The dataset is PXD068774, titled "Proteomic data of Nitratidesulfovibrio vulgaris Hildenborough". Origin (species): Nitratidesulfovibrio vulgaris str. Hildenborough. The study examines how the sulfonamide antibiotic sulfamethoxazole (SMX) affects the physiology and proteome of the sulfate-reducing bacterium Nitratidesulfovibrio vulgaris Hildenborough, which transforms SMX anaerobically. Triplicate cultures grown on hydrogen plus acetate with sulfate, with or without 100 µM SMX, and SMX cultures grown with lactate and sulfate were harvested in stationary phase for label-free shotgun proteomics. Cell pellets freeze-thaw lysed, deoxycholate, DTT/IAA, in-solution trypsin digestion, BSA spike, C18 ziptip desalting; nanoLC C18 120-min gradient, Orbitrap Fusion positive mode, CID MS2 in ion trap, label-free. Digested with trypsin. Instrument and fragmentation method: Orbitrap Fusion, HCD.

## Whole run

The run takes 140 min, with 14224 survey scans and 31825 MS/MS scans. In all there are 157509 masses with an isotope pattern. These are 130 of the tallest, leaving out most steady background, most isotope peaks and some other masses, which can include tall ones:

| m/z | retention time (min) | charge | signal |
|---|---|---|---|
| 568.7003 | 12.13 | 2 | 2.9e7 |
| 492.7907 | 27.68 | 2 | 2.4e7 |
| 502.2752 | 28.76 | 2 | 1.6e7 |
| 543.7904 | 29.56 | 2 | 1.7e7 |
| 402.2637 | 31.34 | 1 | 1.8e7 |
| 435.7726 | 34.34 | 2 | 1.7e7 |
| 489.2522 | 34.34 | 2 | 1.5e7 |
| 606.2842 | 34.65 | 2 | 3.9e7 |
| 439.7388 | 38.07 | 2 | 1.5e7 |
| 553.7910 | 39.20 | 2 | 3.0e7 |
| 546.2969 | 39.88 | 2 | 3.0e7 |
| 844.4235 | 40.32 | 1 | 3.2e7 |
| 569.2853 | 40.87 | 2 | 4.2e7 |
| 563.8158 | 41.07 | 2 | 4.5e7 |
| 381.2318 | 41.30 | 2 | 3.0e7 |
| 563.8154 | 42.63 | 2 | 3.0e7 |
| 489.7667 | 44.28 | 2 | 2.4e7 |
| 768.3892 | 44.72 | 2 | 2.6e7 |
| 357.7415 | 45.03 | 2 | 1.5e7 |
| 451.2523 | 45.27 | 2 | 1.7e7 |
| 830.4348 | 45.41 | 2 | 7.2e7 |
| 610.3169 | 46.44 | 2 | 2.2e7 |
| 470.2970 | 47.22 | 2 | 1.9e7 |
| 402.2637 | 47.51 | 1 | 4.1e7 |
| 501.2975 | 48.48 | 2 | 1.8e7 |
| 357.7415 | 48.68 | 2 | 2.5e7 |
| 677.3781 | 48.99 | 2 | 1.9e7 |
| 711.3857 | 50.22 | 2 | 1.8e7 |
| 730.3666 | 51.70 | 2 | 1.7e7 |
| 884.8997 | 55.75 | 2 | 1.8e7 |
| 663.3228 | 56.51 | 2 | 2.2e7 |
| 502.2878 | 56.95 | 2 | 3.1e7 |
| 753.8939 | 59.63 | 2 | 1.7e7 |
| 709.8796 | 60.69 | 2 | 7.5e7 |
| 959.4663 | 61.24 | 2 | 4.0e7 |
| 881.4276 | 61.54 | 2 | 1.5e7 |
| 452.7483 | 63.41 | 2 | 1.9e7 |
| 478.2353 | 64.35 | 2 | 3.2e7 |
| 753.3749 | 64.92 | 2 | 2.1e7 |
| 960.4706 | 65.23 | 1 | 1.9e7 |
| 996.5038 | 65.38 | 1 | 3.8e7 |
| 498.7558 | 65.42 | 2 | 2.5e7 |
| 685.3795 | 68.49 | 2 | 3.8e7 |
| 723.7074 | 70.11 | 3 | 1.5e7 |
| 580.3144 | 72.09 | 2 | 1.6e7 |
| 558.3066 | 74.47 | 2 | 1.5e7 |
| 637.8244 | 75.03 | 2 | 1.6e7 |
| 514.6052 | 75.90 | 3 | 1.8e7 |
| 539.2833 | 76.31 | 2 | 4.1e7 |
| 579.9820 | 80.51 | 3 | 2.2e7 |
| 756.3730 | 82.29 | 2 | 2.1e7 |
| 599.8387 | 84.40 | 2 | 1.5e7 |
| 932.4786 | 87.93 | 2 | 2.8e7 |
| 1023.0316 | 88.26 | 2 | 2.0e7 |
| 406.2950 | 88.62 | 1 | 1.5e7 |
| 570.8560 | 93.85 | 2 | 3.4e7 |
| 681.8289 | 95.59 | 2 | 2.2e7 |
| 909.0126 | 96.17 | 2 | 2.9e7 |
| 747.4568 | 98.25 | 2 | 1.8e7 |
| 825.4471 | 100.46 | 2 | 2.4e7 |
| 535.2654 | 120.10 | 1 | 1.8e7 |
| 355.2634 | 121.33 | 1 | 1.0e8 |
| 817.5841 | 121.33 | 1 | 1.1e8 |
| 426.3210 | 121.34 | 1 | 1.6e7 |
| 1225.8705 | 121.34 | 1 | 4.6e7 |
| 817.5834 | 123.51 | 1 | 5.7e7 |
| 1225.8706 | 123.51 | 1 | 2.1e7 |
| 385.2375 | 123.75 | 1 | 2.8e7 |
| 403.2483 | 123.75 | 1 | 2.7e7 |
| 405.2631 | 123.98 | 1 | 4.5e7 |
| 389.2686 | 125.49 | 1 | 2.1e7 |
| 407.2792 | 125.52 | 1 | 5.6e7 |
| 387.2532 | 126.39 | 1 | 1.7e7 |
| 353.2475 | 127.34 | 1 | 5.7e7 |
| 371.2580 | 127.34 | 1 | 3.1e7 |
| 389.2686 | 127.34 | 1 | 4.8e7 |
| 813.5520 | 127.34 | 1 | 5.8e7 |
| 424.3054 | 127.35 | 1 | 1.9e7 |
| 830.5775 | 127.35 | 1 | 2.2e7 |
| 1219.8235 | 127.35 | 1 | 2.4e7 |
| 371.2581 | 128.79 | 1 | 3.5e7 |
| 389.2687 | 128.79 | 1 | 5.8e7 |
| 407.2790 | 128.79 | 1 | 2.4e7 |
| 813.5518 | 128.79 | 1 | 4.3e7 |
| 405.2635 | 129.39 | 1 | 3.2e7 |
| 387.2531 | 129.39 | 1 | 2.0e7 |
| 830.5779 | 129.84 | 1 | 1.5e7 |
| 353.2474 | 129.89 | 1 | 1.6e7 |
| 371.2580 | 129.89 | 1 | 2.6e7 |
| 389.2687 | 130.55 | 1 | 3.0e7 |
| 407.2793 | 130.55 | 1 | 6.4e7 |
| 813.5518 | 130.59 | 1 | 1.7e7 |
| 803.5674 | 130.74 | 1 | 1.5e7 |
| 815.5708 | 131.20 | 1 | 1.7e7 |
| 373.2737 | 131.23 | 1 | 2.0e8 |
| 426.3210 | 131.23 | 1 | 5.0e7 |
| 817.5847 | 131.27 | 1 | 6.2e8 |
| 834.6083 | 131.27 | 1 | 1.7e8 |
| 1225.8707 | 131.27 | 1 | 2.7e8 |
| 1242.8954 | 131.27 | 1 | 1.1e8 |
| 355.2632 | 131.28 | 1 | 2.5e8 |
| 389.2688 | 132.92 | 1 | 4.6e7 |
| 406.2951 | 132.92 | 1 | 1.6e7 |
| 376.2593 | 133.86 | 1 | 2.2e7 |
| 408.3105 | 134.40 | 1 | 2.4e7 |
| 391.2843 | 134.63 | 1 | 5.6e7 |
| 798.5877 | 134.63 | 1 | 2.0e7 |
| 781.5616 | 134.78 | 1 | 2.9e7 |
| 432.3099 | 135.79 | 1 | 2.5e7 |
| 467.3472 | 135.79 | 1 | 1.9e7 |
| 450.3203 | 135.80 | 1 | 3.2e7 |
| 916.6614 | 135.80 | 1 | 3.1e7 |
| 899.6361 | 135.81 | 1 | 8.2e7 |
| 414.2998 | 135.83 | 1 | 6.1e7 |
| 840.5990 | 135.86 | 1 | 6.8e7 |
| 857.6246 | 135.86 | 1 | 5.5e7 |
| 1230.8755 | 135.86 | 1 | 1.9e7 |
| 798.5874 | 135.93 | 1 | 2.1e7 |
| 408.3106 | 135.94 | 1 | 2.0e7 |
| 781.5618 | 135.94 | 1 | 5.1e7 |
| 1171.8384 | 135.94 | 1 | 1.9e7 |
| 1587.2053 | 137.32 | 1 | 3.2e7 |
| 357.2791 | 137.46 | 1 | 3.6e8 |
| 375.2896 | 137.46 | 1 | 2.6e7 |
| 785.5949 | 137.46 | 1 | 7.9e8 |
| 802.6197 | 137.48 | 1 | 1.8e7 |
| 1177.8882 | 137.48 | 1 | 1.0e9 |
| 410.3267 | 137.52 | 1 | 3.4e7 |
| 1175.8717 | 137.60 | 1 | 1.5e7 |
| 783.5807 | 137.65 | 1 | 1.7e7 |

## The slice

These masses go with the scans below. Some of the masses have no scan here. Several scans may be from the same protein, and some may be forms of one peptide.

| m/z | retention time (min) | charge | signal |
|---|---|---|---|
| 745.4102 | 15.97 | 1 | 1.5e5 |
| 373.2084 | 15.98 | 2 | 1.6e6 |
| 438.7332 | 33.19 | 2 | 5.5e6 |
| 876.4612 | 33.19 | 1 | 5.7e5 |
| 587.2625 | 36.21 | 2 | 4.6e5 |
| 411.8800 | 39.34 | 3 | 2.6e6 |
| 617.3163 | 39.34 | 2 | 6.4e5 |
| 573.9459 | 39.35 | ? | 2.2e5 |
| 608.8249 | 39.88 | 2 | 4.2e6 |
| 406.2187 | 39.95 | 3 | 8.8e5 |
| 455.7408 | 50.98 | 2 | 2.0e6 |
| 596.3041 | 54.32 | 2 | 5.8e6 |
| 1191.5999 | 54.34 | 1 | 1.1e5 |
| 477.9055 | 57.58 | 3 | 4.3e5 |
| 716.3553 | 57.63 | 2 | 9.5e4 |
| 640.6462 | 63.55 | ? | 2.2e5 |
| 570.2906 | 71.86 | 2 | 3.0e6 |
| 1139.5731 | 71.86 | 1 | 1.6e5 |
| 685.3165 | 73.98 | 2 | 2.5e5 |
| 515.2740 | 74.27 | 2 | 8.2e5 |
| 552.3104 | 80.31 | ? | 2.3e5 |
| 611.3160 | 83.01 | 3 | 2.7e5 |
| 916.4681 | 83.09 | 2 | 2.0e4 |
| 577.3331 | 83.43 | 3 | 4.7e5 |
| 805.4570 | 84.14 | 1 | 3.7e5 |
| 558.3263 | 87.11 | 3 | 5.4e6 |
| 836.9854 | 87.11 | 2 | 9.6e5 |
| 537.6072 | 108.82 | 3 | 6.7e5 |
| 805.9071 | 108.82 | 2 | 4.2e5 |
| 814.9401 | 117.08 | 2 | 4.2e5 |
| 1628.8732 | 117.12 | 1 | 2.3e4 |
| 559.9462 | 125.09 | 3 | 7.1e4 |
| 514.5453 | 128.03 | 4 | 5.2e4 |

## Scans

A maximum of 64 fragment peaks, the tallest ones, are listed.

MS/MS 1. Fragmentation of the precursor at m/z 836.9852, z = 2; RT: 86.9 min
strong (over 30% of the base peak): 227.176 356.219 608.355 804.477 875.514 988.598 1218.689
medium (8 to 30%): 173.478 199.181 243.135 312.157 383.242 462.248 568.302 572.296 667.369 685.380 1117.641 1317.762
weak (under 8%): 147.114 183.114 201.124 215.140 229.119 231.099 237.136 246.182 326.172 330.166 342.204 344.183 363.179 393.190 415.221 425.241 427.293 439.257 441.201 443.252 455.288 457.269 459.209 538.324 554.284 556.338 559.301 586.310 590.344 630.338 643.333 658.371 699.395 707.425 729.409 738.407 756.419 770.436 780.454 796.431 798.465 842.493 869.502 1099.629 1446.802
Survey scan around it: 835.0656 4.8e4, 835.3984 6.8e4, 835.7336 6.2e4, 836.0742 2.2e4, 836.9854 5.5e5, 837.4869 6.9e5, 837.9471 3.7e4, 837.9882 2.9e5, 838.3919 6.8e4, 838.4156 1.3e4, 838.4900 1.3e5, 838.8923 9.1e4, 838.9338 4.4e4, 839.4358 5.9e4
Best candidate: LLEVTEIAPVPQHVK
Match probability: 0.99
From: Sulfite reductase, dissimilatory-type subunit alpha (dsvA, P45574)
Peak identities:
804.477 → y7
608.355 → y5
875.514 → y8
1218.689 → y11
356.219 → b3
988.598 → y9
227.176 → b2
199.181 → a2
1117.641 → y10
685.380 → b6
383.242 → y3
667.369 → b6-18
1317.762 → y12
243.135 → internal LE
462.248 → internal VPQH
312.157 → internal EVT-18
658.371 → internal PVPQHV
427.293 → a4
455.288 → b4
201.124 → internal VT
556.338 → b5
443.252 → internal LEVT
342.204 → internal LEV
344.183 → internal TEI
1446.802 → y13
459.209 → internal EVTE
798.465 → b7
559.301 → internal PVPQH
363.179 → internal PQH
538.324 → b5-18
229.119 → internal EV
231.099 → internal TE
415.221 → internal TEIA
330.166 → internal EVT
707.425 → y6
183.114 → internal VT-18
869.502 → b8
326.172 → internal TEI-18
1099.629 → y10-18
147.114 → y1
780.454 → y14(2+)
246.182 → y2
215.140 → internal LE-28
237.136 → internal HV

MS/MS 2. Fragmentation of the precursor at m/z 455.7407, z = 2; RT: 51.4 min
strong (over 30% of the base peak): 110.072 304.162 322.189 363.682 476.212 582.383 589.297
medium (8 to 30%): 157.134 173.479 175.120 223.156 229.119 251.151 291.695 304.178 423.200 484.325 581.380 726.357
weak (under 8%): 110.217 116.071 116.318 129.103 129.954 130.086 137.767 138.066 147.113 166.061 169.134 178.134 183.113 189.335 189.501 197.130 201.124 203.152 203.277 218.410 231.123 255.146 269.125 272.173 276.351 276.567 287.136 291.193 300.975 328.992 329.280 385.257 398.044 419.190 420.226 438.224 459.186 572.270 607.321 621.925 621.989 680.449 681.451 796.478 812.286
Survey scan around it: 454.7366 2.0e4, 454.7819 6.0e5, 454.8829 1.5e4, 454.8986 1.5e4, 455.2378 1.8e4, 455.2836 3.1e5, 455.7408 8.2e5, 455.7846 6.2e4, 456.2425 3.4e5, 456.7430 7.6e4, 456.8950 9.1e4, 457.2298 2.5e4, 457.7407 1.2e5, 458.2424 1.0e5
Best candidate: ALHIGDER
Match probability: 0.99
From: Sulfite reductase, dissimilatory-type subunit alpha (dsvA, P45574)
Peak identities:
304.162 → y2
589.297 → y5
110.072 → H immonium
476.212 → y4
363.682 → y6(2+)
322.189 → b3
223.156 → internal LH-28
726.357 → y6
251.151 → internal LH
175.120 → y1
423.200 → internal HIGD
157.134 → a2
304.178 → b3-18
420.226 → y7(2+)
607.321 → b6
572.270 → y5-17
287.136 → y2-17
419.190 → y3
459.186 → y4-17
Likely co-fragmented peptide: LDVPVIPR (2+, m/z 454.78): b2 229.119, y2 272.173, y3 385.257, y4 484.325, y5 581.380, y6 680.449

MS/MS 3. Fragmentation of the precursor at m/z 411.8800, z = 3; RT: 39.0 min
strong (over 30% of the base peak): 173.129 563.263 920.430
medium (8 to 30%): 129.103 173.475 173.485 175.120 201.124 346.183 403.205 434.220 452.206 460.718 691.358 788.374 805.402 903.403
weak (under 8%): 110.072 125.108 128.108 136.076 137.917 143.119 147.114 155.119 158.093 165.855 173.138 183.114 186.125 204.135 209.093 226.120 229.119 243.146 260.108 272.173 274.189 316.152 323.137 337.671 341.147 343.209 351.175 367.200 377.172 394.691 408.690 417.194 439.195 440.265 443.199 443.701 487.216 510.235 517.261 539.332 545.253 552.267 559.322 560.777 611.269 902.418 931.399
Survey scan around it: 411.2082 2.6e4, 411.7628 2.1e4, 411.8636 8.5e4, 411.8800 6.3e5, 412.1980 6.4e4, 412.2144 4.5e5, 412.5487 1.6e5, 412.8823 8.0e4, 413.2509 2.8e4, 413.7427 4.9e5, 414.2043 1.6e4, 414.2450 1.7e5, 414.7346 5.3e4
Best candidate: LSIDNKEC[Carbamidomethyl]VR
Match probability: 0.99
From: Sulfite reductase, dissimilatory-type subunit alpha (dsvA, P45574)
Peak identities:
173.129 → a2
563.263 → y4
920.430 → y7
805.402 → y6
434.220 → y3
201.124 → b2
691.358 → y5
175.120 → y1
903.403 → y7-17
460.718 → y7(2+)
403.205 → y6(2+)
452.206 → y7-17(2+)
346.183 → y5(2+)
788.374 → y6-17
394.691 → y6-17(2+)
517.261 → y8(2+)
274.189 → y2
560.777 → y9(2+)
545.253 → y4-18
316.152 → internal SID
183.114 → b2-18
229.119 → internal ID
552.267 → y9-17(2+)
337.671 → y5-17(2+)
902.418 → y7-18
158.093 → y1-17
487.216 → internal DNKE
243.146 → internal NK
417.194 → y3-17
260.108 → internal C[Carbamidomethyl]V

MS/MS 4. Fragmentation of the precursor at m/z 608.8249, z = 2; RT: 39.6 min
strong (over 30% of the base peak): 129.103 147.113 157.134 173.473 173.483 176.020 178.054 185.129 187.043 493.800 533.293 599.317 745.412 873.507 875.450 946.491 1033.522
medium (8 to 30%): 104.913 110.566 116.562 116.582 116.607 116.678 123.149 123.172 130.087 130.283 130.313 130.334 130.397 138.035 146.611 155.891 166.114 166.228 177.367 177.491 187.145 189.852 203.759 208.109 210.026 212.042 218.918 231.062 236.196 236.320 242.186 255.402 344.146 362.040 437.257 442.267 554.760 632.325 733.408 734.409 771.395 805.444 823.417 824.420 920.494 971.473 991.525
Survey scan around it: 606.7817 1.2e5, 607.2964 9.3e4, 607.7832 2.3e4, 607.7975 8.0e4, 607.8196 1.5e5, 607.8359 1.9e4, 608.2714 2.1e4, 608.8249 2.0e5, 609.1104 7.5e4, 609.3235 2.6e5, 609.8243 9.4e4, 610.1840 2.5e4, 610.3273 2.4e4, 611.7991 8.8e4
Best candidate: DDIKIDAEAVK
Match probability: 0.99
From: Sulfite reductase, dissimilatory-type subunit alpha (dsvA, P45574)
Peak identities:
745.412 → y7
129.103 → y1-18
873.507 → y8
147.113 → y1
493.800 → y9(2+)
130.087 → y1-17
437.257 → y8(2+)
632.325 → y6
231.062 → b2
771.395 → b7
971.473 → b9
344.146 → b3
Likely co-fragmented peptide: ALSADQVSDLAK (2+, m/z 609.32): b2 185.129, y5 533.293, y8 875.450, y9 946.491, y10 1033.522

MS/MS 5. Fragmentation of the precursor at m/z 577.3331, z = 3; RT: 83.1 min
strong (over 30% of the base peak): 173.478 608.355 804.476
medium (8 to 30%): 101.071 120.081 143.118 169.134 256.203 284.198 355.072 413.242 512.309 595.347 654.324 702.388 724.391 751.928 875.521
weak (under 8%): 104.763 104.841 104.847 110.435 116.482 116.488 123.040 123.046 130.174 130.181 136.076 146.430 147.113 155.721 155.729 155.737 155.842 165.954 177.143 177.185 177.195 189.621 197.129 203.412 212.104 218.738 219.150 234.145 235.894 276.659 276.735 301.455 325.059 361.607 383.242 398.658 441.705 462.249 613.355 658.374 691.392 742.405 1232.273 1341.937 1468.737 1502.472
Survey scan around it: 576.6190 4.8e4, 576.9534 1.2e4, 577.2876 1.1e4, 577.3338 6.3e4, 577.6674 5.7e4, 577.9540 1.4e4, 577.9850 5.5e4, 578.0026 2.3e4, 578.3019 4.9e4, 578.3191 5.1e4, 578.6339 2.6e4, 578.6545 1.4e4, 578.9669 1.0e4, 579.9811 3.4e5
Relative to scan 1, this peptide measures about 57.02 Da heavier. Recurring here: that scan's y1, y3, y5, y7 and y8. Shifted by that mass: scan 1's b2 to 284.198, b3 to 413.242, b4 to 512.309, b5 to 613.355, b6 to 742.405.
Best candidate: [Carbamidomethyl]-LLEVTEIAPVPQHVK
Match probability: 0.75
From: Sulfite reductase, dissimilatory-type subunit alpha (dsvA, P45574), if the peptide is right
Peak identities:
608.355 → y5
804.476 → y7
143.118 → a1
724.391 → b6-18
284.198 → b2
256.203 → a2
512.309 → b4
413.242 → b3
169.134 → internal PV-28
875.521 → y8
595.347 → b5-18
101.071 → Q immonium
613.355 → b5
383.242 → y3
197.129 → internal PV
462.249 → internal VPQH
147.113 → y1
658.374 → internal PVPQHV
742.405 → b6

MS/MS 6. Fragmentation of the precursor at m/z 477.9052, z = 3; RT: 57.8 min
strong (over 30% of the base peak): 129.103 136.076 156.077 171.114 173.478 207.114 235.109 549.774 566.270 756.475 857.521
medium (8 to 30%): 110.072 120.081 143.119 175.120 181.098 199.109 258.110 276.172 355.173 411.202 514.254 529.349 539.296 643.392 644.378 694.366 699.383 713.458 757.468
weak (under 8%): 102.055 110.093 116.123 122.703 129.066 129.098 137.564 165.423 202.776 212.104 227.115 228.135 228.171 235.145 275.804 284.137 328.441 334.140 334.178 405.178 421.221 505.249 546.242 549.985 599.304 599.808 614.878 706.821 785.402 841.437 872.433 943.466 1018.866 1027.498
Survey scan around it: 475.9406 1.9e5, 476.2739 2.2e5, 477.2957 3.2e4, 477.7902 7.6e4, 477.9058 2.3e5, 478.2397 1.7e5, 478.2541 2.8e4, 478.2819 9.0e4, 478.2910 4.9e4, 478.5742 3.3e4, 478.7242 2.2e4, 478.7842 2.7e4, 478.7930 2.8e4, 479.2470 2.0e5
Best candidate: AYVAGEFKPNAGAH
Match probability: 0.99
From: Sulfite reductase, dissimilatory-type subunit alpha (dsvA, P45574)
Peak identities:
207.114 → a2
136.076 → Y immonium
566.270 → y6
156.077 → y1
235.109 → b2
549.774 → y11(2+)
171.114 → internal VA
514.254 → y10(2+)
143.119 → internal VA-28
110.072 → H immonium
276.172 → internal FK
258.110 → internal AGE
694.366 → y7
411.202 → internal PNAGA
120.081 → F immonium
355.173 → y4
284.137 → y3
599.808 → y12(2+)+i
227.115 → y2
421.221 → y8(2+)
129.066 → internal AG
405.178 → internal AGEF
1027.498 → y10
212.104 → internal PN
334.140 → internal GEF
599.304 → y12(2+)
334.178 → b3
102.055 → E immonium
841.437 → y8
505.249 → y10-18(2+)
228.135 → internal VAG

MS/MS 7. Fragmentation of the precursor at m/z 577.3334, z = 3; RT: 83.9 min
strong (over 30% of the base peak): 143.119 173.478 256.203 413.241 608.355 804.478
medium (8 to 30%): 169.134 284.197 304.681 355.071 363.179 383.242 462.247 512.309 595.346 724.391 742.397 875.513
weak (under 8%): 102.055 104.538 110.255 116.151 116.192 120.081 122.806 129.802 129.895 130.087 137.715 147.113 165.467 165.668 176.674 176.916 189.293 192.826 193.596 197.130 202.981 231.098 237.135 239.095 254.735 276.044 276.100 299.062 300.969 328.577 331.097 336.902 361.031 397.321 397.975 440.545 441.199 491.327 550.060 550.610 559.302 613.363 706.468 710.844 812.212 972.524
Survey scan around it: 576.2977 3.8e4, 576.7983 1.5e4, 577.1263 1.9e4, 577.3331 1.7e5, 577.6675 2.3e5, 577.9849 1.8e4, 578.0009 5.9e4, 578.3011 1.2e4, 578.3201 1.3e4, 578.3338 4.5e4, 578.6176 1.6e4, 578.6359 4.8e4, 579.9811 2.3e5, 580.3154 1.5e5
Relative to scan 1, this peptide measures about 57.02 Da heavier. Shared peaks include that scan's y1, y3, y5, y7 and y8. Moved by the same mass: scan 1's b2 to 284.197, b3 to 413.241, b4 to 512.309, b5 to 613.363, b6 to 742.397.
Best candidate: [Carbamidomethyl]-LLEVTEIAPVPQHVK
Match probability: 0.75
From: Sulfite reductase, dissimilatory-type subunit alpha (dsvA, P45574), if the peptide is right
Peak identities:
608.355 → y5
804.478 → y7
413.241 → b3
256.203 → a2
143.119 → a1
724.391 → b6-18
595.346 → b5-18
284.197 → b2
512.309 → b4
169.134 → internal PV-28
875.513 → y8
383.242 → y3
742.397 → b6
363.179 → internal PQH
304.681 → y5(2+)
462.247 → internal VPQH
197.130 → internal PV
231.098 → internal TE
130.087 → y1-17
559.302 → internal PVPQH
147.113 → y1
613.363 → b5
237.135 → internal HV
102.055 → E immonium

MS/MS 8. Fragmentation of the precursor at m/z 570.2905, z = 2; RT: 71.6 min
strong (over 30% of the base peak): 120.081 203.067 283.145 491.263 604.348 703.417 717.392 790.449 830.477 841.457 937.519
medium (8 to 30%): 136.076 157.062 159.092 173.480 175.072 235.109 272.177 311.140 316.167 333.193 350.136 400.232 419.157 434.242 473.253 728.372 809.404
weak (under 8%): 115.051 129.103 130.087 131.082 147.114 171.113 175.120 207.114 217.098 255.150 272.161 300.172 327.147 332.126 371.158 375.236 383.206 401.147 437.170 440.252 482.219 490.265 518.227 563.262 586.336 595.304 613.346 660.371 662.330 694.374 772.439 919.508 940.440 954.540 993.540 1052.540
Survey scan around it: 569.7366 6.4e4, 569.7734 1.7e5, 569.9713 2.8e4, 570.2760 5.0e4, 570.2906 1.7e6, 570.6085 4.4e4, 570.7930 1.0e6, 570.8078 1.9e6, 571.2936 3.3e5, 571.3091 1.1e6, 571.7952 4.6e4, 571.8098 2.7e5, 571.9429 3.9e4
Best candidate: SDFSVIGTWK
Match probability: 0.99
From: Sulfite reductase, dissimilatory-type subunit alpha (dsvA, P45574)
Peak identities:
120.081 → F immonium
790.449 → y7
604.348 → y5
491.263 → y4
703.417 → y6
937.519 → y8
203.067 → b2
333.193 → y2
175.072 → a2
419.157 → b4-18
235.109 → internal FS
159.092 → W immonium
316.167 → y2-17
434.242 → y3
473.253 → y4-18
350.136 → b3
207.114 → internal FS-28
147.114 → y1
217.098 → internal FS-18
772.439 → y7-18
586.336 → y5-18
332.126 → b3-18
129.103 → y1-18
437.170 → b4
171.113 → internal IG
919.508 → y8-18
518.227 → b5-18
1052.540 → y9
130.087 → y1-17
272.161 → internal IGT

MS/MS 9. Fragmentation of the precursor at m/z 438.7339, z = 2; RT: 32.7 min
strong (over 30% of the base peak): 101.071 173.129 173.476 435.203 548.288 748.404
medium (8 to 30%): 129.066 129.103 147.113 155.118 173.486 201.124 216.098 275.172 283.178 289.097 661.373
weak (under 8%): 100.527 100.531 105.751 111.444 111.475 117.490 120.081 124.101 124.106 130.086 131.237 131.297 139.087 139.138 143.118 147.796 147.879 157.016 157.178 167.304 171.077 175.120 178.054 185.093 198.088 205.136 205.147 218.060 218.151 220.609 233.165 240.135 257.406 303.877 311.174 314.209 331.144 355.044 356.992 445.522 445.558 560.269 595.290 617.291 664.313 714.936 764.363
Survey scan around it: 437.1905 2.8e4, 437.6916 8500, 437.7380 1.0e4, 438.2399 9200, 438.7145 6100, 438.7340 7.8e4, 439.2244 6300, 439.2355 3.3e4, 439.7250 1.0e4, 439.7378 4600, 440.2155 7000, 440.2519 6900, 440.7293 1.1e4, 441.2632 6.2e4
Best candidate: GASILC[Carbamidomethyl]GAK
Match probability: 0.99
From: Sulfite reductase, dissimilatory-type subunit alpha (dsvA, P45574)
Peak identities:
548.288 → y5
435.203 → y4
101.071 → a2
748.404 → y7
275.172 → y3
661.373 → y6
129.066 → b2
216.098 → b3
129.103 → y1-18
289.097 → internal C[Carbamidomethyl]GA
147.113 → y1
201.124 → y2-17
198.088 → b3-18
218.060 → internal C[Carbamidomethyl]G
311.174 → b4-18
331.144 → internal LC[Carbamidomethyl]G
130.086 → y1-17
218.151 → y2
314.209 → internal SIL

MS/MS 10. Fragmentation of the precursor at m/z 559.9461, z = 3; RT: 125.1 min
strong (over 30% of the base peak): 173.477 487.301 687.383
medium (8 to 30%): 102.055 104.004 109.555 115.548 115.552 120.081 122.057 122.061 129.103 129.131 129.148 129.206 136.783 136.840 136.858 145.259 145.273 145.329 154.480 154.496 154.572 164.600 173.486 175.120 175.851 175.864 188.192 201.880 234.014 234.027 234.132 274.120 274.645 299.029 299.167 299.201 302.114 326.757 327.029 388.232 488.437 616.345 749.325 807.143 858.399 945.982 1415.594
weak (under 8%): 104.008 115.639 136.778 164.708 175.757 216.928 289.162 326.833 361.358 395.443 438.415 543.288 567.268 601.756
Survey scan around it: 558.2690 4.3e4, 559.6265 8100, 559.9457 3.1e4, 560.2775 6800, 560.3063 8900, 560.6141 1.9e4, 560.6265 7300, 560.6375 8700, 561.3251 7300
Best candidate: DWGKFDIEAEVVNR
Match probability: 0.99
From: Sulfite reductase, dissimilatory-type subunit alpha (dsvA, P45574)
Peak identities:
487.301 → y4
687.383 → y6
616.345 → y5
388.232 → y3
175.120 → y1
274.120 → a2
302.114 → b2
749.325 → b6
120.081 → F immonium
102.055 → E immonium
289.162 → y2

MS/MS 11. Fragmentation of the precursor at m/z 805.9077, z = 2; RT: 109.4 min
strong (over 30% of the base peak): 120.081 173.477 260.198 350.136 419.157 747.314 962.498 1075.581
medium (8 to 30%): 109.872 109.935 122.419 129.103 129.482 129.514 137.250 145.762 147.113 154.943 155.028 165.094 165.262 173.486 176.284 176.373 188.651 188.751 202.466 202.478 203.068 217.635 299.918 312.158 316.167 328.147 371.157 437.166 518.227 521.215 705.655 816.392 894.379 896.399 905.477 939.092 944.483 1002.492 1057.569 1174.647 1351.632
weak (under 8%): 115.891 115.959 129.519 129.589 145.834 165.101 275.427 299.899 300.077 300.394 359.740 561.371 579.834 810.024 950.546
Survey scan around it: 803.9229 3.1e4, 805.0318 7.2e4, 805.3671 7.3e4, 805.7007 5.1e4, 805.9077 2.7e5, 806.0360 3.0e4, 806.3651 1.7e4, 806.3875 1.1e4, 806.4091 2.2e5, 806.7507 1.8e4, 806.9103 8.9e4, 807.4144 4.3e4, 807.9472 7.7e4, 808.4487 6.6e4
Against scan 8, the neutral mass is about 471.23 Da heavier. Recurring here: that scan's b2, b3, b4 and y1. Shifted by that mass: scan 8's y3 to 905.477 (y7 here), y4 to 962.498 (y8 here), y5 to 1075.581 (y9 here), y6 to 1174.647 (y10 here).
Best candidate: SDFSVIGTWKDDIK
Match probability: 0.99
From: Sulfite reductase, dissimilatory-type subunit alpha (dsvA, P45574)
Peak identities:
1075.581 → y9
962.498 → y8
419.157 → b4-18
120.081 → F immonium
260.198 → y2
350.136 → b3
518.227 → b5-18
437.166 → b4
1351.632 → b12
1174.647 → y10
905.477 → y7
129.103 → y1-18
203.068 → b2
944.483 → y8-18
1057.569 → y9-18
147.113 → y1

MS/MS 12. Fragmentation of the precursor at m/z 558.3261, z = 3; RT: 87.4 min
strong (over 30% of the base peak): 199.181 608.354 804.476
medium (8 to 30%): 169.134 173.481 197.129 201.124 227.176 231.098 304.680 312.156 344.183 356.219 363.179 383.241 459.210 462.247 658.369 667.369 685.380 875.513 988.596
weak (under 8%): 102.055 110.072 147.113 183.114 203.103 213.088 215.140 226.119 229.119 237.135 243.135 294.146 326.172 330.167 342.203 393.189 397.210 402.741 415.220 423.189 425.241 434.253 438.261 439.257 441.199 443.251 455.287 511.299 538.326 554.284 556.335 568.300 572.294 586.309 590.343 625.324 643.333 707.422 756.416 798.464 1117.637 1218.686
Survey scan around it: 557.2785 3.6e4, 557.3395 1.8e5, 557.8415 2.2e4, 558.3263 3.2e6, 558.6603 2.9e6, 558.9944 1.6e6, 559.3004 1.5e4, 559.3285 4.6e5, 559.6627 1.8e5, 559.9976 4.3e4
The same neutral mass as scan 1, at another charge. Recurring here: that scan's y3, y5, y6, y7, y8, y9, y10 and y11.
Best candidate: LLEVTEIAPVPQHVK
Match probability: 0.99
From: Sulfite reductase, dissimilatory-type subunit alpha (dsvA, P45574)
Peak identities:
608.354 → y5
804.476 → y7
199.181 → a2
875.513 → y8
227.176 → b2
169.134 → internal PV-28
383.241 → y3
685.380 → b6
231.098 → internal TE
462.247 → internal VPQH
667.369 → b6-18
363.179 → internal PQH
344.183 → internal TEI
304.680 → y5(2+)
356.219 → b3
988.596 → y9
201.124 → internal VT
459.210 → internal EVTE
197.129 → internal PV
658.369 → internal PVPQHV
312.156 → internal EVT-18
707.422 → y6
243.135 → internal LE
402.741 → y7(2+)
330.167 → internal EVT
237.135 → internal HV
798.464 → b7
110.072 → H immonium
1218.686 → y11
229.119 → internal EV
455.287 → b4
183.114 → internal VT-18
438.261 → y8(2+)
326.172 → internal TEI-18
538.326 → b5-18
342.203 → internal LEV
415.220 → internal TEIA
511.299 → y4
1117.637 → y10
443.251 → internal LEVT
215.140 → internal LE-28
226.119 → internal PQ
213.088 → internal TE-18
147.113 → y1
203.103 → internal TE-28
556.335 → b5
102.055 → E immonium

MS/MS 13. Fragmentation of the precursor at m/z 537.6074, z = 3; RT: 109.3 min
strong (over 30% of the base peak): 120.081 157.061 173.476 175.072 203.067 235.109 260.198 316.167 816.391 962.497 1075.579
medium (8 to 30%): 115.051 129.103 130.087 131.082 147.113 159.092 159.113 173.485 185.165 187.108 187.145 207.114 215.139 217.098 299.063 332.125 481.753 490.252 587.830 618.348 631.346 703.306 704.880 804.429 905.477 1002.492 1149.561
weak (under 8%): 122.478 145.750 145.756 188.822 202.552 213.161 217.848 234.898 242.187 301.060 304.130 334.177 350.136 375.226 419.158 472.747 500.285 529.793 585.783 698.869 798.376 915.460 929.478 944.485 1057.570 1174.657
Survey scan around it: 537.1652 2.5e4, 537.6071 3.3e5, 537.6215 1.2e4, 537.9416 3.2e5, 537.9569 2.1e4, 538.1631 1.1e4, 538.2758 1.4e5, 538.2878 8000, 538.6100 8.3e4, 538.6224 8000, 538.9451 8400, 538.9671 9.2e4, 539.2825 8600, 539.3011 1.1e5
The same neutral mass as scan 11, at another charge and at about the same time. The peaks in common include that scan's b2, b3, y1, y2, y7, y8, y9 and y10.
Best candidate: SDFSVIGTWKDDIK
Match probability: 0.99
From: Sulfite reductase, dissimilatory-type subunit alpha (dsvA, P45574)
Peak identities:
120.081 → F immonium
962.497 → y8
260.198 → y2
203.067 → b2
175.072 → a2
1075.579 → y9
316.167 → internal FSV-18
235.109 → internal FS
147.113 → y1
159.113 → internal SV-28
631.346 → y11(2+)
129.103 → y1-18
704.880 → y12(2+)
804.429 → y6
587.830 → y10(2+)
187.108 → internal SV
185.165 → internal VI-28
481.753 → y8(2+)
332.125 → b3-18
130.087 → y1-17
905.477 → y7
490.252 → y4
207.114 → internal FS-28
217.098 → internal FS-18
618.348 → y5
159.092 → W immonium
375.226 → y3
334.177 → internal FSV
419.158 → b4-18
1174.657 → y10
944.485 → y8-18
242.187 → y2-18
213.161 → internal VI
1057.570 → y9-18
350.136 → b3
472.747 → y8-18(2+)

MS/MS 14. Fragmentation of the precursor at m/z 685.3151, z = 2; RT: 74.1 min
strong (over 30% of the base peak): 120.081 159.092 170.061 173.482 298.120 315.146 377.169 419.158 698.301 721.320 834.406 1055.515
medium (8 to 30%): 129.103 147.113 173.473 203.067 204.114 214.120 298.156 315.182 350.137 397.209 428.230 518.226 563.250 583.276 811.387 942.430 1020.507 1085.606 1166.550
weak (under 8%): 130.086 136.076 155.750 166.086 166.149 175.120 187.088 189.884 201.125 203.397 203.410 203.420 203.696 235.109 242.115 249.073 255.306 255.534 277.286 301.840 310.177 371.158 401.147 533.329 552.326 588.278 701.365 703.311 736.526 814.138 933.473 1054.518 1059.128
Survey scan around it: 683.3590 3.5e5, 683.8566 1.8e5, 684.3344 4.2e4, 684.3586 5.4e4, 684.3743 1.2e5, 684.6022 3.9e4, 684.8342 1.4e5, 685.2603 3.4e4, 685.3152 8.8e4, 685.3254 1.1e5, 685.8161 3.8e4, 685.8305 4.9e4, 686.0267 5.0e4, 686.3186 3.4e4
Relative to scan 8, this peptide measures about 230.05 Da heavier. Recurring here: scan 8's b2 and b3. Moved by the same mass: that scan's y1 to 377.169 (y3 here), y2 to 563.250 (y4 here), y4 to 721.320 (y6 here), y5 to 834.406 (y7 here), y6 to 933.473 (y8 here).
Best candidate: SDFSVIGTWKDD
Match probability: 0.99
From: Sulfite reductase, dissimilatory-type subunit alpha (dsvA, P45574)
Peak identities:
159.092 → W immonium
120.081 → F immonium
834.406 → y7
419.158 → b4-18
377.169 → y3
721.320 → y6
350.137 → b3
203.067 → b2
518.226 → b5-18
563.250 → y4
1020.507 → y9
249.073 → y2
933.473 → y8
703.311 → y6-18

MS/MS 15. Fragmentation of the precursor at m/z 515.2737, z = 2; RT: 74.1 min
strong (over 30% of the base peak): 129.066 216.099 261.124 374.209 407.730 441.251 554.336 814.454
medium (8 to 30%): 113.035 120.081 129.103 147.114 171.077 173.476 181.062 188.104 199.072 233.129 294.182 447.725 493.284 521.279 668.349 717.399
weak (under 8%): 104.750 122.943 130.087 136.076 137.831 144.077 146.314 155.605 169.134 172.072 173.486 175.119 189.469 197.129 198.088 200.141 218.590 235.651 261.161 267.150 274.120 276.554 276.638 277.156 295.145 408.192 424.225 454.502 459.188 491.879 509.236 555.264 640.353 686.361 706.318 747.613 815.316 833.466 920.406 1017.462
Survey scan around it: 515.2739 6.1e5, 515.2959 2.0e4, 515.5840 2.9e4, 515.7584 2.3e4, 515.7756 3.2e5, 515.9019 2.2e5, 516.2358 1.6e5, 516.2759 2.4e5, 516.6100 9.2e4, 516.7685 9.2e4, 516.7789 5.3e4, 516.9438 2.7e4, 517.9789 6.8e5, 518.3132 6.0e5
Best candidate: TNPYIFFK
Match probability: 0.98
From: Sulfite reductase, dissimilatory-type subunit alpha (dsvA, P45574)
Peak identities:
814.454 → y6
216.099 → b2
374.209 → internal PYI
441.251 → y3
407.730 → y6(2+)
261.124 → internal PY
554.336 → y4
717.399 → y5
233.129 → internal PY-28
294.182 → y2
199.072 → b2-17
521.279 → internal PYIF
147.114 → y1
129.103 → y1-18
188.104 → a2
120.081 → F immonium
668.349 → internal PYIFF
198.088 → b2-18
424.225 → y3-17
136.076 → Y immonium
261.161 → internal IF
130.087 → y1-17
267.150 → internal FF-28
295.145 → internal FF
277.156 → y2-17
459.188 → b4-17

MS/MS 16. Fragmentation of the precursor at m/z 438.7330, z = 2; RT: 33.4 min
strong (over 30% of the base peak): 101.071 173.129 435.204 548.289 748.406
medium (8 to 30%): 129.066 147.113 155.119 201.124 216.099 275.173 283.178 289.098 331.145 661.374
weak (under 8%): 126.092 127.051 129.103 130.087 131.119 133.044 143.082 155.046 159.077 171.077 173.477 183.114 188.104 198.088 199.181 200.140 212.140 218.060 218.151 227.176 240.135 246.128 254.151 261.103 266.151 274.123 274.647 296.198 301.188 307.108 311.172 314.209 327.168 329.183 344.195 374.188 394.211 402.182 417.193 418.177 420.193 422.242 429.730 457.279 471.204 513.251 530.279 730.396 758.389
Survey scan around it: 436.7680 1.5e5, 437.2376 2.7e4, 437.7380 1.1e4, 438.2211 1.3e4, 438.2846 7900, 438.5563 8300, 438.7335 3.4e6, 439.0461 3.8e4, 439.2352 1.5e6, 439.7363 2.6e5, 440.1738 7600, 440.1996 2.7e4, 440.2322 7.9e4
Same precursor as scan 9. The peaks in common include scan 9's b3, y1, y2, y3, y4, y5, y6 and y7.
Best candidate: GASILC[Carbamidomethyl]GAK
Match probability: 0.99
From: Sulfite reductase, dissimilatory-type subunit alpha (dsvA, P45574)
Peak identities:
548.289 → y5
435.204 → y4
748.406 → y7
101.071 → a2
275.173 → y3
129.066 → b2
661.374 → y6
216.099 → b3
289.098 → internal C[Carbamidomethyl]GA
331.145 → internal LC[Carbamidomethyl]G
201.124 → y2-17
147.113 → y1
198.088 → b3-18
402.182 → internal LC[Carbamidomethyl]GA
129.103 → y1-18
218.151 → y2
274.123 → internal LC[Carbamidomethyl]
218.060 → internal C[Carbamidomethyl]G
311.172 → b4-18
418.177 → y4-17
130.087 → y1-17
314.209 → internal SIL
133.044 → C(cam) immonium
199.181 → internal IL-28
730.396 → y7-18
301.188 → a4
417.193 → y4-18
296.198 → internal SIL-18
246.128 → internal LC[Carbamidomethyl]-28
159.077 → internal AS
274.647 → y5(2+)
429.730 → parent-18(2+)
227.176 → internal IL
329.183 → b4
188.104 → a3
200.140 → y2-18

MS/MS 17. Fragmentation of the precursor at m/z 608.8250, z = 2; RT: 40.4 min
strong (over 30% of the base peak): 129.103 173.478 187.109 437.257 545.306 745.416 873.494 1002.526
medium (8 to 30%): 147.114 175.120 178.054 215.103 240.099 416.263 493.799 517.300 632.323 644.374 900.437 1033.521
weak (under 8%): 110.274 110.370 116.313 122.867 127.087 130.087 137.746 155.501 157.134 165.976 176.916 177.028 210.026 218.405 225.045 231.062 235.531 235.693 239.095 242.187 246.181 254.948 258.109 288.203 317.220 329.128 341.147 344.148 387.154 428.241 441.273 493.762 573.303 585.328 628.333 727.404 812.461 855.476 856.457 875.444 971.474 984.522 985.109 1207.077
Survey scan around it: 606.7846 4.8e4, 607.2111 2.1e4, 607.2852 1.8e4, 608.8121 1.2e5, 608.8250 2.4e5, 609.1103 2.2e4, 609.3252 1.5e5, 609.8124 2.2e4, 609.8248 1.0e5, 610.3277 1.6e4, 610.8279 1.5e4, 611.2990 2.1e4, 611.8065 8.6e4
Same precursor as scan 4. Shared peaks include scan 4's b2, b3, b9, y1, y6, y7, y8(2+) and y9(2+).
Best candidate: DDIKIDAEAVK
Match probability: 0.99
From: Sulfite reductase, dissimilatory-type subunit alpha (dsvA, P45574)
Peak identities:
745.416 → y7
129.103 → y1-18
437.257 → y8(2+)
493.799 → y9(2+)
147.114 → y1
632.323 → y6
517.300 → y5
900.437 → b8
344.148 → b3
585.328 → b5
387.154 → internal DAEA
727.404 → y7-18
317.220 → y3
130.087 → y1-17
231.062 → b2
971.474 → b9
246.181 → y2
Likely co-fragmented peptide: DVEQTVEQIR (2+, m/z 608.81): y1 175.120, b2 215.103, y2 288.203, y3 416.263, y4 545.306, y5 644.374, y8 1002.526

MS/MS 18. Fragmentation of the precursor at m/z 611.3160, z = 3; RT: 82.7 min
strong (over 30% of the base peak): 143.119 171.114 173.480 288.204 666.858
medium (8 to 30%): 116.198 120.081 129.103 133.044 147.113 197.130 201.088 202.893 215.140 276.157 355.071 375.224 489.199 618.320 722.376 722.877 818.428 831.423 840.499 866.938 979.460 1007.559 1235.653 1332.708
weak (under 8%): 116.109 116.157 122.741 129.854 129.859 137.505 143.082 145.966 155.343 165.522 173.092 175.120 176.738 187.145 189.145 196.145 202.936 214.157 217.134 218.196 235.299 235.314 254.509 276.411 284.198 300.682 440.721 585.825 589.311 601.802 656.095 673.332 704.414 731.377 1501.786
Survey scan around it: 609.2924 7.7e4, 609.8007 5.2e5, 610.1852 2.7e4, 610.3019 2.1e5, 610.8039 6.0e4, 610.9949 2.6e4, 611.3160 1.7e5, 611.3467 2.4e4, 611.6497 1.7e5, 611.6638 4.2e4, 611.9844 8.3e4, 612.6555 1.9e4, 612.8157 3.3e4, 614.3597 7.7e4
Best candidate: VAAEEPFDEIKEVVEK
Match probability: 0.99
From: Sulfite reductase, dissimilatory-type subunit alpha (dsvA, P45574)
Peak identities:
666.858 → y11(2+)
143.119 → a2
171.114 → b2
276.157 → y2
147.113 → y1
1332.708 → y11
831.423 → y14(2+)
722.376 → y12-18(2+)
1235.653 → y10
866.938 → y15(2+)
489.199 → internal EPFD
120.081 → F immonium
375.224 → y3
129.103 → y1-18
731.377 → y12(2+)
214.157 → a3

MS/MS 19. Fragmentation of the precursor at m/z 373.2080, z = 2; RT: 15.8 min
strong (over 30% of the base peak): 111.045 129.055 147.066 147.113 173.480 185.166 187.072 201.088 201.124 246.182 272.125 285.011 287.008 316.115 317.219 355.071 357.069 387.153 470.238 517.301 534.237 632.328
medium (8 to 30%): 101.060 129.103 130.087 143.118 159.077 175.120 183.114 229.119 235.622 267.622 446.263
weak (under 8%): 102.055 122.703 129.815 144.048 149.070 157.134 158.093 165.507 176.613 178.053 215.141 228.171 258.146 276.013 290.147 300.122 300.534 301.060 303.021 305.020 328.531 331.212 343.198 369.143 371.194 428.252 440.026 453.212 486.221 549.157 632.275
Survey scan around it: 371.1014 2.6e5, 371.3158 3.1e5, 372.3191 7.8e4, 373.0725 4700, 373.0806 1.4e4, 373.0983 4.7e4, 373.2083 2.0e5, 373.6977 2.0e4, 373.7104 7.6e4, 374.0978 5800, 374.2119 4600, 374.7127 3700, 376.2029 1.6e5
Against scan 17, the neutral mass is about 471.23 Da lighter. Shared peaks include scan 17's y1, y2, y3, y5 and y6.
Best candidate: IDAEAVK
Match probability: 0.98
From: Sulfite reductase, dissimilatory-type subunit alpha (dsvA, P45574)
Peak identities:
387.153 → internal DAEA
632.328 → y6
316.115 → internal DAE
147.113 → y1
272.125 → internal AEA
246.182 → y2
317.219 → y3
517.301 → y5
201.124 → a2
129.103 → y1-18
229.119 → b2
130.087 → y1-17
446.263 → y4
371.194 → internal AEAV
102.055 → E immonium
428.252 → y4-18
228.171 → y2-18

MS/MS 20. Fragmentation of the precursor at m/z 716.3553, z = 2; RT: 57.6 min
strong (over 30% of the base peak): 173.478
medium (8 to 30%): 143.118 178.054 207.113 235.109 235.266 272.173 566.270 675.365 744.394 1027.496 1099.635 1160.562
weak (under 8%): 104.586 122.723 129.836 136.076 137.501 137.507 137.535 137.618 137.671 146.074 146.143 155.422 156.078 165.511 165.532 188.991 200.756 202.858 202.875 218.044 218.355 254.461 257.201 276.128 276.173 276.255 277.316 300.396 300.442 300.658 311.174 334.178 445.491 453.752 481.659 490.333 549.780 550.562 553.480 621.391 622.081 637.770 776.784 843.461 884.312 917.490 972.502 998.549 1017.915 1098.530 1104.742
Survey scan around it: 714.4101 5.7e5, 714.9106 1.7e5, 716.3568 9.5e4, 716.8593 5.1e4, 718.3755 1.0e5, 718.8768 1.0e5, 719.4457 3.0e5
The same neutral mass as scan 6, in a different charge state and at about the same time. Recurring here: scan 6's b2, b3, y1, y6, y10 and y11(2+).
Best candidate: AYVAGEFKPNAGAH
Match probability: 0.65
From: Sulfite reductase, dissimilatory-type subunit alpha (dsvA, P45574), if the peptide is right
Peak identities:
235.109 → b2
1027.496 → y10
207.113 → a2
566.270 → y6
1098.530 → y11
156.078 → y1
136.076 → Y immonium
549.780 → y11(2+)
334.178 → b3

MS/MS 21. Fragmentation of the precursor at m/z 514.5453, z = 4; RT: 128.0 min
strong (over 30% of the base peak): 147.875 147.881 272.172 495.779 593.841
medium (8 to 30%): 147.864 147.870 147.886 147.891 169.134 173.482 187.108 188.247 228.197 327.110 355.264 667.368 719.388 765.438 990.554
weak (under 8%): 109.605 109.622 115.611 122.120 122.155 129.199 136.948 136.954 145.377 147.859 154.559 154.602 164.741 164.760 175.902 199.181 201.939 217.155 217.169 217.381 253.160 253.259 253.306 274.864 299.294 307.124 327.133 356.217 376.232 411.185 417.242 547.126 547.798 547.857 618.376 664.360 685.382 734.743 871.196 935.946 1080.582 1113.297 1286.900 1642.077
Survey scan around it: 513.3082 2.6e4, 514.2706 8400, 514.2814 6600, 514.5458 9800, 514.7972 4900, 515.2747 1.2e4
Compared with scan 12, this peptide measures about 382.20 Da heavier. Shared peaks include that scan's b3 and b6. Moved by the same mass, divided by the ion's charge: scan 12's y3 to 765.438 (y6 here), y5 to 990.554 (y8 here), y5(2+) to 495.779 (y8(2+) here), y7(2+) to 593.841 (y10(2+) here).
Best candidate: LLEVTEIAPVPQHVKEPR
Match probability: 0.90
From: Sulfite reductase, dissimilatory-type subunit alpha (dsvA, P45574)
Peak identities:
495.779 → y8(2+)
272.172 → y2
593.841 → y10(2+)
990.554 → y8
765.438 → y6
667.368 → b6-18
719.388 → internal PQHVKE
199.181 → a2
685.382 → b6
356.217 → b3

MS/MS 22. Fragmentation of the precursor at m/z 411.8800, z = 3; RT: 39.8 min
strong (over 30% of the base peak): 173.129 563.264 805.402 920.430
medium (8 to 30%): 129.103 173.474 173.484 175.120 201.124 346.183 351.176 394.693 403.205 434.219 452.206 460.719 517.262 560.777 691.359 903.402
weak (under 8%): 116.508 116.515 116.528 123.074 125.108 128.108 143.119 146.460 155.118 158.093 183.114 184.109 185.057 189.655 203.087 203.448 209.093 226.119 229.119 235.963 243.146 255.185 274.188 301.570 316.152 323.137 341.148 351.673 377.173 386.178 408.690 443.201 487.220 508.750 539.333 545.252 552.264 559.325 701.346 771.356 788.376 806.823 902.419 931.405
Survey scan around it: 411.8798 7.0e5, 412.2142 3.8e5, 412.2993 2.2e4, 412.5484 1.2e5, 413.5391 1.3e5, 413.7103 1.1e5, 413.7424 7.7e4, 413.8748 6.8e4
Same precursor as scan 3. Shared peaks include that scan's y5, y5(2+), y6, y6(2+), y7, y7(2+), y8(2+) and y9(2+).
Best candidate: LSIDNKEC[Carbamidomethyl]VR
Match probability: 0.99
From: Sulfite reductase, dissimilatory-type subunit alpha (dsvA, P45574)
Peak identities:
173.129 → a2
920.430 → y7
563.264 → y4
805.402 → y6
434.219 → y3
201.124 → b2
903.402 → y7-17
691.359 → y5
175.120 → y1
460.719 → y7(2+)
560.777 → y9(2+)
403.205 → y6(2+)
346.183 → y5(2+)
452.206 → y7-17(2+)
517.262 → y8(2+)
394.693 → y6-17(2+)
788.376 → y6-17
274.188 → y2
229.119 → internal ID
316.152 → internal SID
158.093 → y1-17
183.114 → b2-18
545.252 → y4-18
902.419 → y7-18
552.264 → y9-17(2+)
243.146 → internal NK
487.220 → internal DNKE
508.750 → y8-17(2+)

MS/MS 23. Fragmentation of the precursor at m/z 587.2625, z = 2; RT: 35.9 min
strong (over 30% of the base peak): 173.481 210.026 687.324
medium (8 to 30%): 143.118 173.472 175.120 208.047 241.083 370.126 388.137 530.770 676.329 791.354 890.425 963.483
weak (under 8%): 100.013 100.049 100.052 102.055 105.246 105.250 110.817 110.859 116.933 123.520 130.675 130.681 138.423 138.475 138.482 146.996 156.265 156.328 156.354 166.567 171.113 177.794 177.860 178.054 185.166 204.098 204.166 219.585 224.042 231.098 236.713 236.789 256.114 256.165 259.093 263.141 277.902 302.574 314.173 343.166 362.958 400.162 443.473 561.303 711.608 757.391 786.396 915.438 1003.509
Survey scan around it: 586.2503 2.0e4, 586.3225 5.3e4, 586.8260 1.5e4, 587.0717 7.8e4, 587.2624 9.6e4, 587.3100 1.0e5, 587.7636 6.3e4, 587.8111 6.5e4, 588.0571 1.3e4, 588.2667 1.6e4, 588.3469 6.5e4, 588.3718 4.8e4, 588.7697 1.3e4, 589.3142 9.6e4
Best candidate: EEEVPGGWDR
Match probability: 0.90
From: Sulfite reductase, dissimilatory-type subunit alpha (dsvA, P45574)
Peak identities:
687.324 → y6
241.083 → b2-18
370.126 → b3-18
175.120 → y1
388.137 → b3
102.055 → a1
259.093 → b2
915.438 → y8
231.098 → a2
786.396 → y7
Likely co-fragmented peptide: AVIVDDGITDR (2+, m/z 587.31): b2 171.113, y5 561.303, y6 676.329, y7 791.354, y8 890.425, y9 1003.509

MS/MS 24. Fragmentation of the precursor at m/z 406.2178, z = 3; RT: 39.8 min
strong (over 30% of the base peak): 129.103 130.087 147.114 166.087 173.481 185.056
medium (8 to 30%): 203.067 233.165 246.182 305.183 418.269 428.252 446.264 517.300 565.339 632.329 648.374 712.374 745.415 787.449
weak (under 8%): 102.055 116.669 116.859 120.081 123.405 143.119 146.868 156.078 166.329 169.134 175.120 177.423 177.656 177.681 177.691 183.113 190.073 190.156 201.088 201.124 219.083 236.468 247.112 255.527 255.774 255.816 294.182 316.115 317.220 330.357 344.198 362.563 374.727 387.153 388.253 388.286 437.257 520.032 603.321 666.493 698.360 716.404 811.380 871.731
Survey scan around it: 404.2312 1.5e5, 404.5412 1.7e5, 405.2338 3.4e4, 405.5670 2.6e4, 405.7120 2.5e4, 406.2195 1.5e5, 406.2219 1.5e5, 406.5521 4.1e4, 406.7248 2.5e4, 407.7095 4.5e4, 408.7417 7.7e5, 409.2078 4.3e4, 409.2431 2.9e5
Same neutral mass as scan 4, at another charge and at about the same time. Shared peaks include that scan's y1, y6, y7 and y8(2+).
Best candidate: DDIKIDAEAVK
Match probability: 0.99
From: Sulfite reductase, dissimilatory-type subunit alpha (dsvA, P45574)
Peak identities:
129.103 → y1-18
147.114 → y1
130.087 → y1-17
745.415 → y7
203.067 → a2
246.182 → y2
428.252 → y4-18
632.329 → y6
446.264 → y4
517.300 → y5
317.220 → y3
316.115 → internal DAE
102.055 → E immonium
437.257 → y8(2+)
387.153 → internal DAEA

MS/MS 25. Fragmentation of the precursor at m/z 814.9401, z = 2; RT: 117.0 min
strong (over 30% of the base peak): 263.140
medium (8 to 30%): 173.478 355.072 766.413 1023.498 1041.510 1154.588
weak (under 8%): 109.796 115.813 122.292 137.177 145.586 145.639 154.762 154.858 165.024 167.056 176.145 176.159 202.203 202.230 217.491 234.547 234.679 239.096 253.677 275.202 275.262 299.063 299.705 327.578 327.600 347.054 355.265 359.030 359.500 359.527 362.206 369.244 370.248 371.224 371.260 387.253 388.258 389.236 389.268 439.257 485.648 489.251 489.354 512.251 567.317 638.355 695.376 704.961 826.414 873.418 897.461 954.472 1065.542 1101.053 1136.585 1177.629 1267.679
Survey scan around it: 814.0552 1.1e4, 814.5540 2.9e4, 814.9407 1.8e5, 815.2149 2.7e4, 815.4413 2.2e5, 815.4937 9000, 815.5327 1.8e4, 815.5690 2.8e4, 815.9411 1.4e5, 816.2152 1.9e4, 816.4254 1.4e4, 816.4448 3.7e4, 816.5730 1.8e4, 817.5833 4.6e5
Best candidate: APILDGAQMGSLLVPF
Match probability: 0.99
From: Sulfite reductase, dissimilatory-type subunit alpha (dsvA, P45574)
Peak identities:
263.140 → y2
1023.498 → b11-18
766.413 → b8
1154.588 → b12
1041.510 → b11
1136.585 → b12-18
954.472 → b10
1267.679 → b13
567.317 → b6
638.355 → b7
897.461 → b9
439.257 → internal PILD
362.206 → y3

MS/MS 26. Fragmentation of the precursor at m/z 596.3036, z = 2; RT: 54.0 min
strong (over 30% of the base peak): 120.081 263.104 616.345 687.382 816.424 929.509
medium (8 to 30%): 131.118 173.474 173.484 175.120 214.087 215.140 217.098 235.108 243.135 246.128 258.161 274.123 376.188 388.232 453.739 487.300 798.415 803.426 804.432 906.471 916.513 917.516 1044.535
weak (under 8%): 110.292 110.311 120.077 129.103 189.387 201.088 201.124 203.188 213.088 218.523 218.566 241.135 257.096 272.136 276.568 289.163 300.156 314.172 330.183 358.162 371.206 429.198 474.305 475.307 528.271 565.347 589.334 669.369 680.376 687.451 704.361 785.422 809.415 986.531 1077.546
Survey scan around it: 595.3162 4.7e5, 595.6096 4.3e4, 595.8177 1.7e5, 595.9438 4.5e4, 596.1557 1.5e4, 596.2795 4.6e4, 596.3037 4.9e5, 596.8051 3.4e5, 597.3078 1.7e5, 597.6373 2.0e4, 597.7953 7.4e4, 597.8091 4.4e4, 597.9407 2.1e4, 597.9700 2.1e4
Relative to scan 10, the neutral mass is about 486.22 Da lighter. The peaks in common include that scan's y1, y2, y3, y4, y5 and y6. Shifted by that mass: scan 10's b6 to 263.104 (b2 here).
Best candidate: FDIEAEVVNR
Match probability: 0.99
From: Sulfite reductase, dissimilatory-type subunit alpha (dsvA, P45574)
Peak identities:
816.424 → y7
687.382 → y6
263.104 → b2
120.081 → F immonium
616.345 → y5
929.509 → y8
1044.535 → y9
235.108 → a2
487.300 → y4
175.120 → y1
388.232 → y3
243.135 → internal IE
798.415 → y7-18
376.188 → b3
215.140 → internal IE-28
289.163 → y2
272.136 → y2-17
314.172 → internal IEA
371.206 → y3-17
201.088 → internal EA
429.198 → internal DIEA
300.156 → internal AEV
358.162 → internal DIE
669.369 → y6-18
Likely co-fragmented peptide: IC[Carbamidomethyl]IVDDSIVR (2+, m/z 595.32): b2 274.123, y4 474.305, y5 589.334, y6 704.361, y7 803.426, y8 916.513

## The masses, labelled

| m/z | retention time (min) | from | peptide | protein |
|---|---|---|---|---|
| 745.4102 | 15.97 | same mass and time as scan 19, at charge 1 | IDAEAVK | dsvA |
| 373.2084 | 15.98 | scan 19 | IDAEAVK | dsvA |
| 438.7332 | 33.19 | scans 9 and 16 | GASILC[Carbamidomethyl]GAK | dsvA |
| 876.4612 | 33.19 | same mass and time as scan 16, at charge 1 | GASILC[Carbamidomethyl]GAK | dsvA |
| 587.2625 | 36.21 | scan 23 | EEEVPGGWDR | dsvA |
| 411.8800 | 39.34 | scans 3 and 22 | LSIDNKEC[Carbamidomethyl]VR | dsvA |
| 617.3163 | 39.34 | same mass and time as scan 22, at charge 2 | LSIDNKEC[Carbamidomethyl]VR | dsvA |
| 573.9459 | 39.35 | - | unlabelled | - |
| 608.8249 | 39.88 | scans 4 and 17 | DDIKIDAEAVK | dsvA |
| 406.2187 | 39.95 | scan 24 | DDIKIDAEAVK | dsvA |
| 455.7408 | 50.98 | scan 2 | ALHIGDER | dsvA |
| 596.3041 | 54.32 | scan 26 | FDIEAEVVNR | dsvA |
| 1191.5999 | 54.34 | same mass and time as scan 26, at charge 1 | FDIEAEVVNR | dsvA |
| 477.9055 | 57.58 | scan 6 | AYVAGEFKPNAGAH | dsvA |
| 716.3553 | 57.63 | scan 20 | AYVAGEFKPNAGAH (uncertain) | dsvA, if the peptide is right |
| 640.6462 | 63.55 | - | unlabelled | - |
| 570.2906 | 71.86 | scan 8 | SDFSVIGTWK | dsvA |
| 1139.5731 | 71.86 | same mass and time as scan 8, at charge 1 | SDFSVIGTWK | dsvA |
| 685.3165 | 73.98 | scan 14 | SDFSVIGTWKDD | dsvA |
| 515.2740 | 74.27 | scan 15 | TNPYIFFK | dsvA |
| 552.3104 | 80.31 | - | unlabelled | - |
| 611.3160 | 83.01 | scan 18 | VAAEEPFDEIKEVVEK | dsvA |
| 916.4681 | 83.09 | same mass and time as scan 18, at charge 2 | VAAEEPFDEIKEVVEK | dsvA |
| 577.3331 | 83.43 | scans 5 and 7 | [Carbamidomethyl]-LLEVTEIAPVPQHVK (uncertain) | dsvA, if the peptide is right |
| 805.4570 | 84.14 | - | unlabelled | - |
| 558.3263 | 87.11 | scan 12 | LLEVTEIAPVPQHVK | dsvA |
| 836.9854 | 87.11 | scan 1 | LLEVTEIAPVPQHVK | dsvA |
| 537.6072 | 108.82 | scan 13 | SDFSVIGTWKDDIK | dsvA |
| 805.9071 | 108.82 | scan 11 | SDFSVIGTWKDDIK | dsvA |
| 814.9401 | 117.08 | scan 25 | APILDGAQMGSLLVPF | dsvA |
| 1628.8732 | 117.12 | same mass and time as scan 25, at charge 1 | APILDGAQMGSLLVPF | dsvA |
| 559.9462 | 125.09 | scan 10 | DWGKFDIEAEVVNR | dsvA |
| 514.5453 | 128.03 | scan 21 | LLEVTEIAPVPQHVKEPR | dsvA |

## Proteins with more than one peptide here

- Scans 1, 2, 3, 4, 6, 8, 9, 10, 11, 12, 13, 14, 15, 16, 17, 18, 19, 21, 22, 23, 24, 25 and 26: 17 peptides of Sulfite reductase, dissimilatory-type subunit alpha (dsvA, P45574). These scans cover residues 232-266, 270-283, 296-305, 316-364 and 391-426 of its 437 residues. Scans 5, 7 and 20 may belong here too.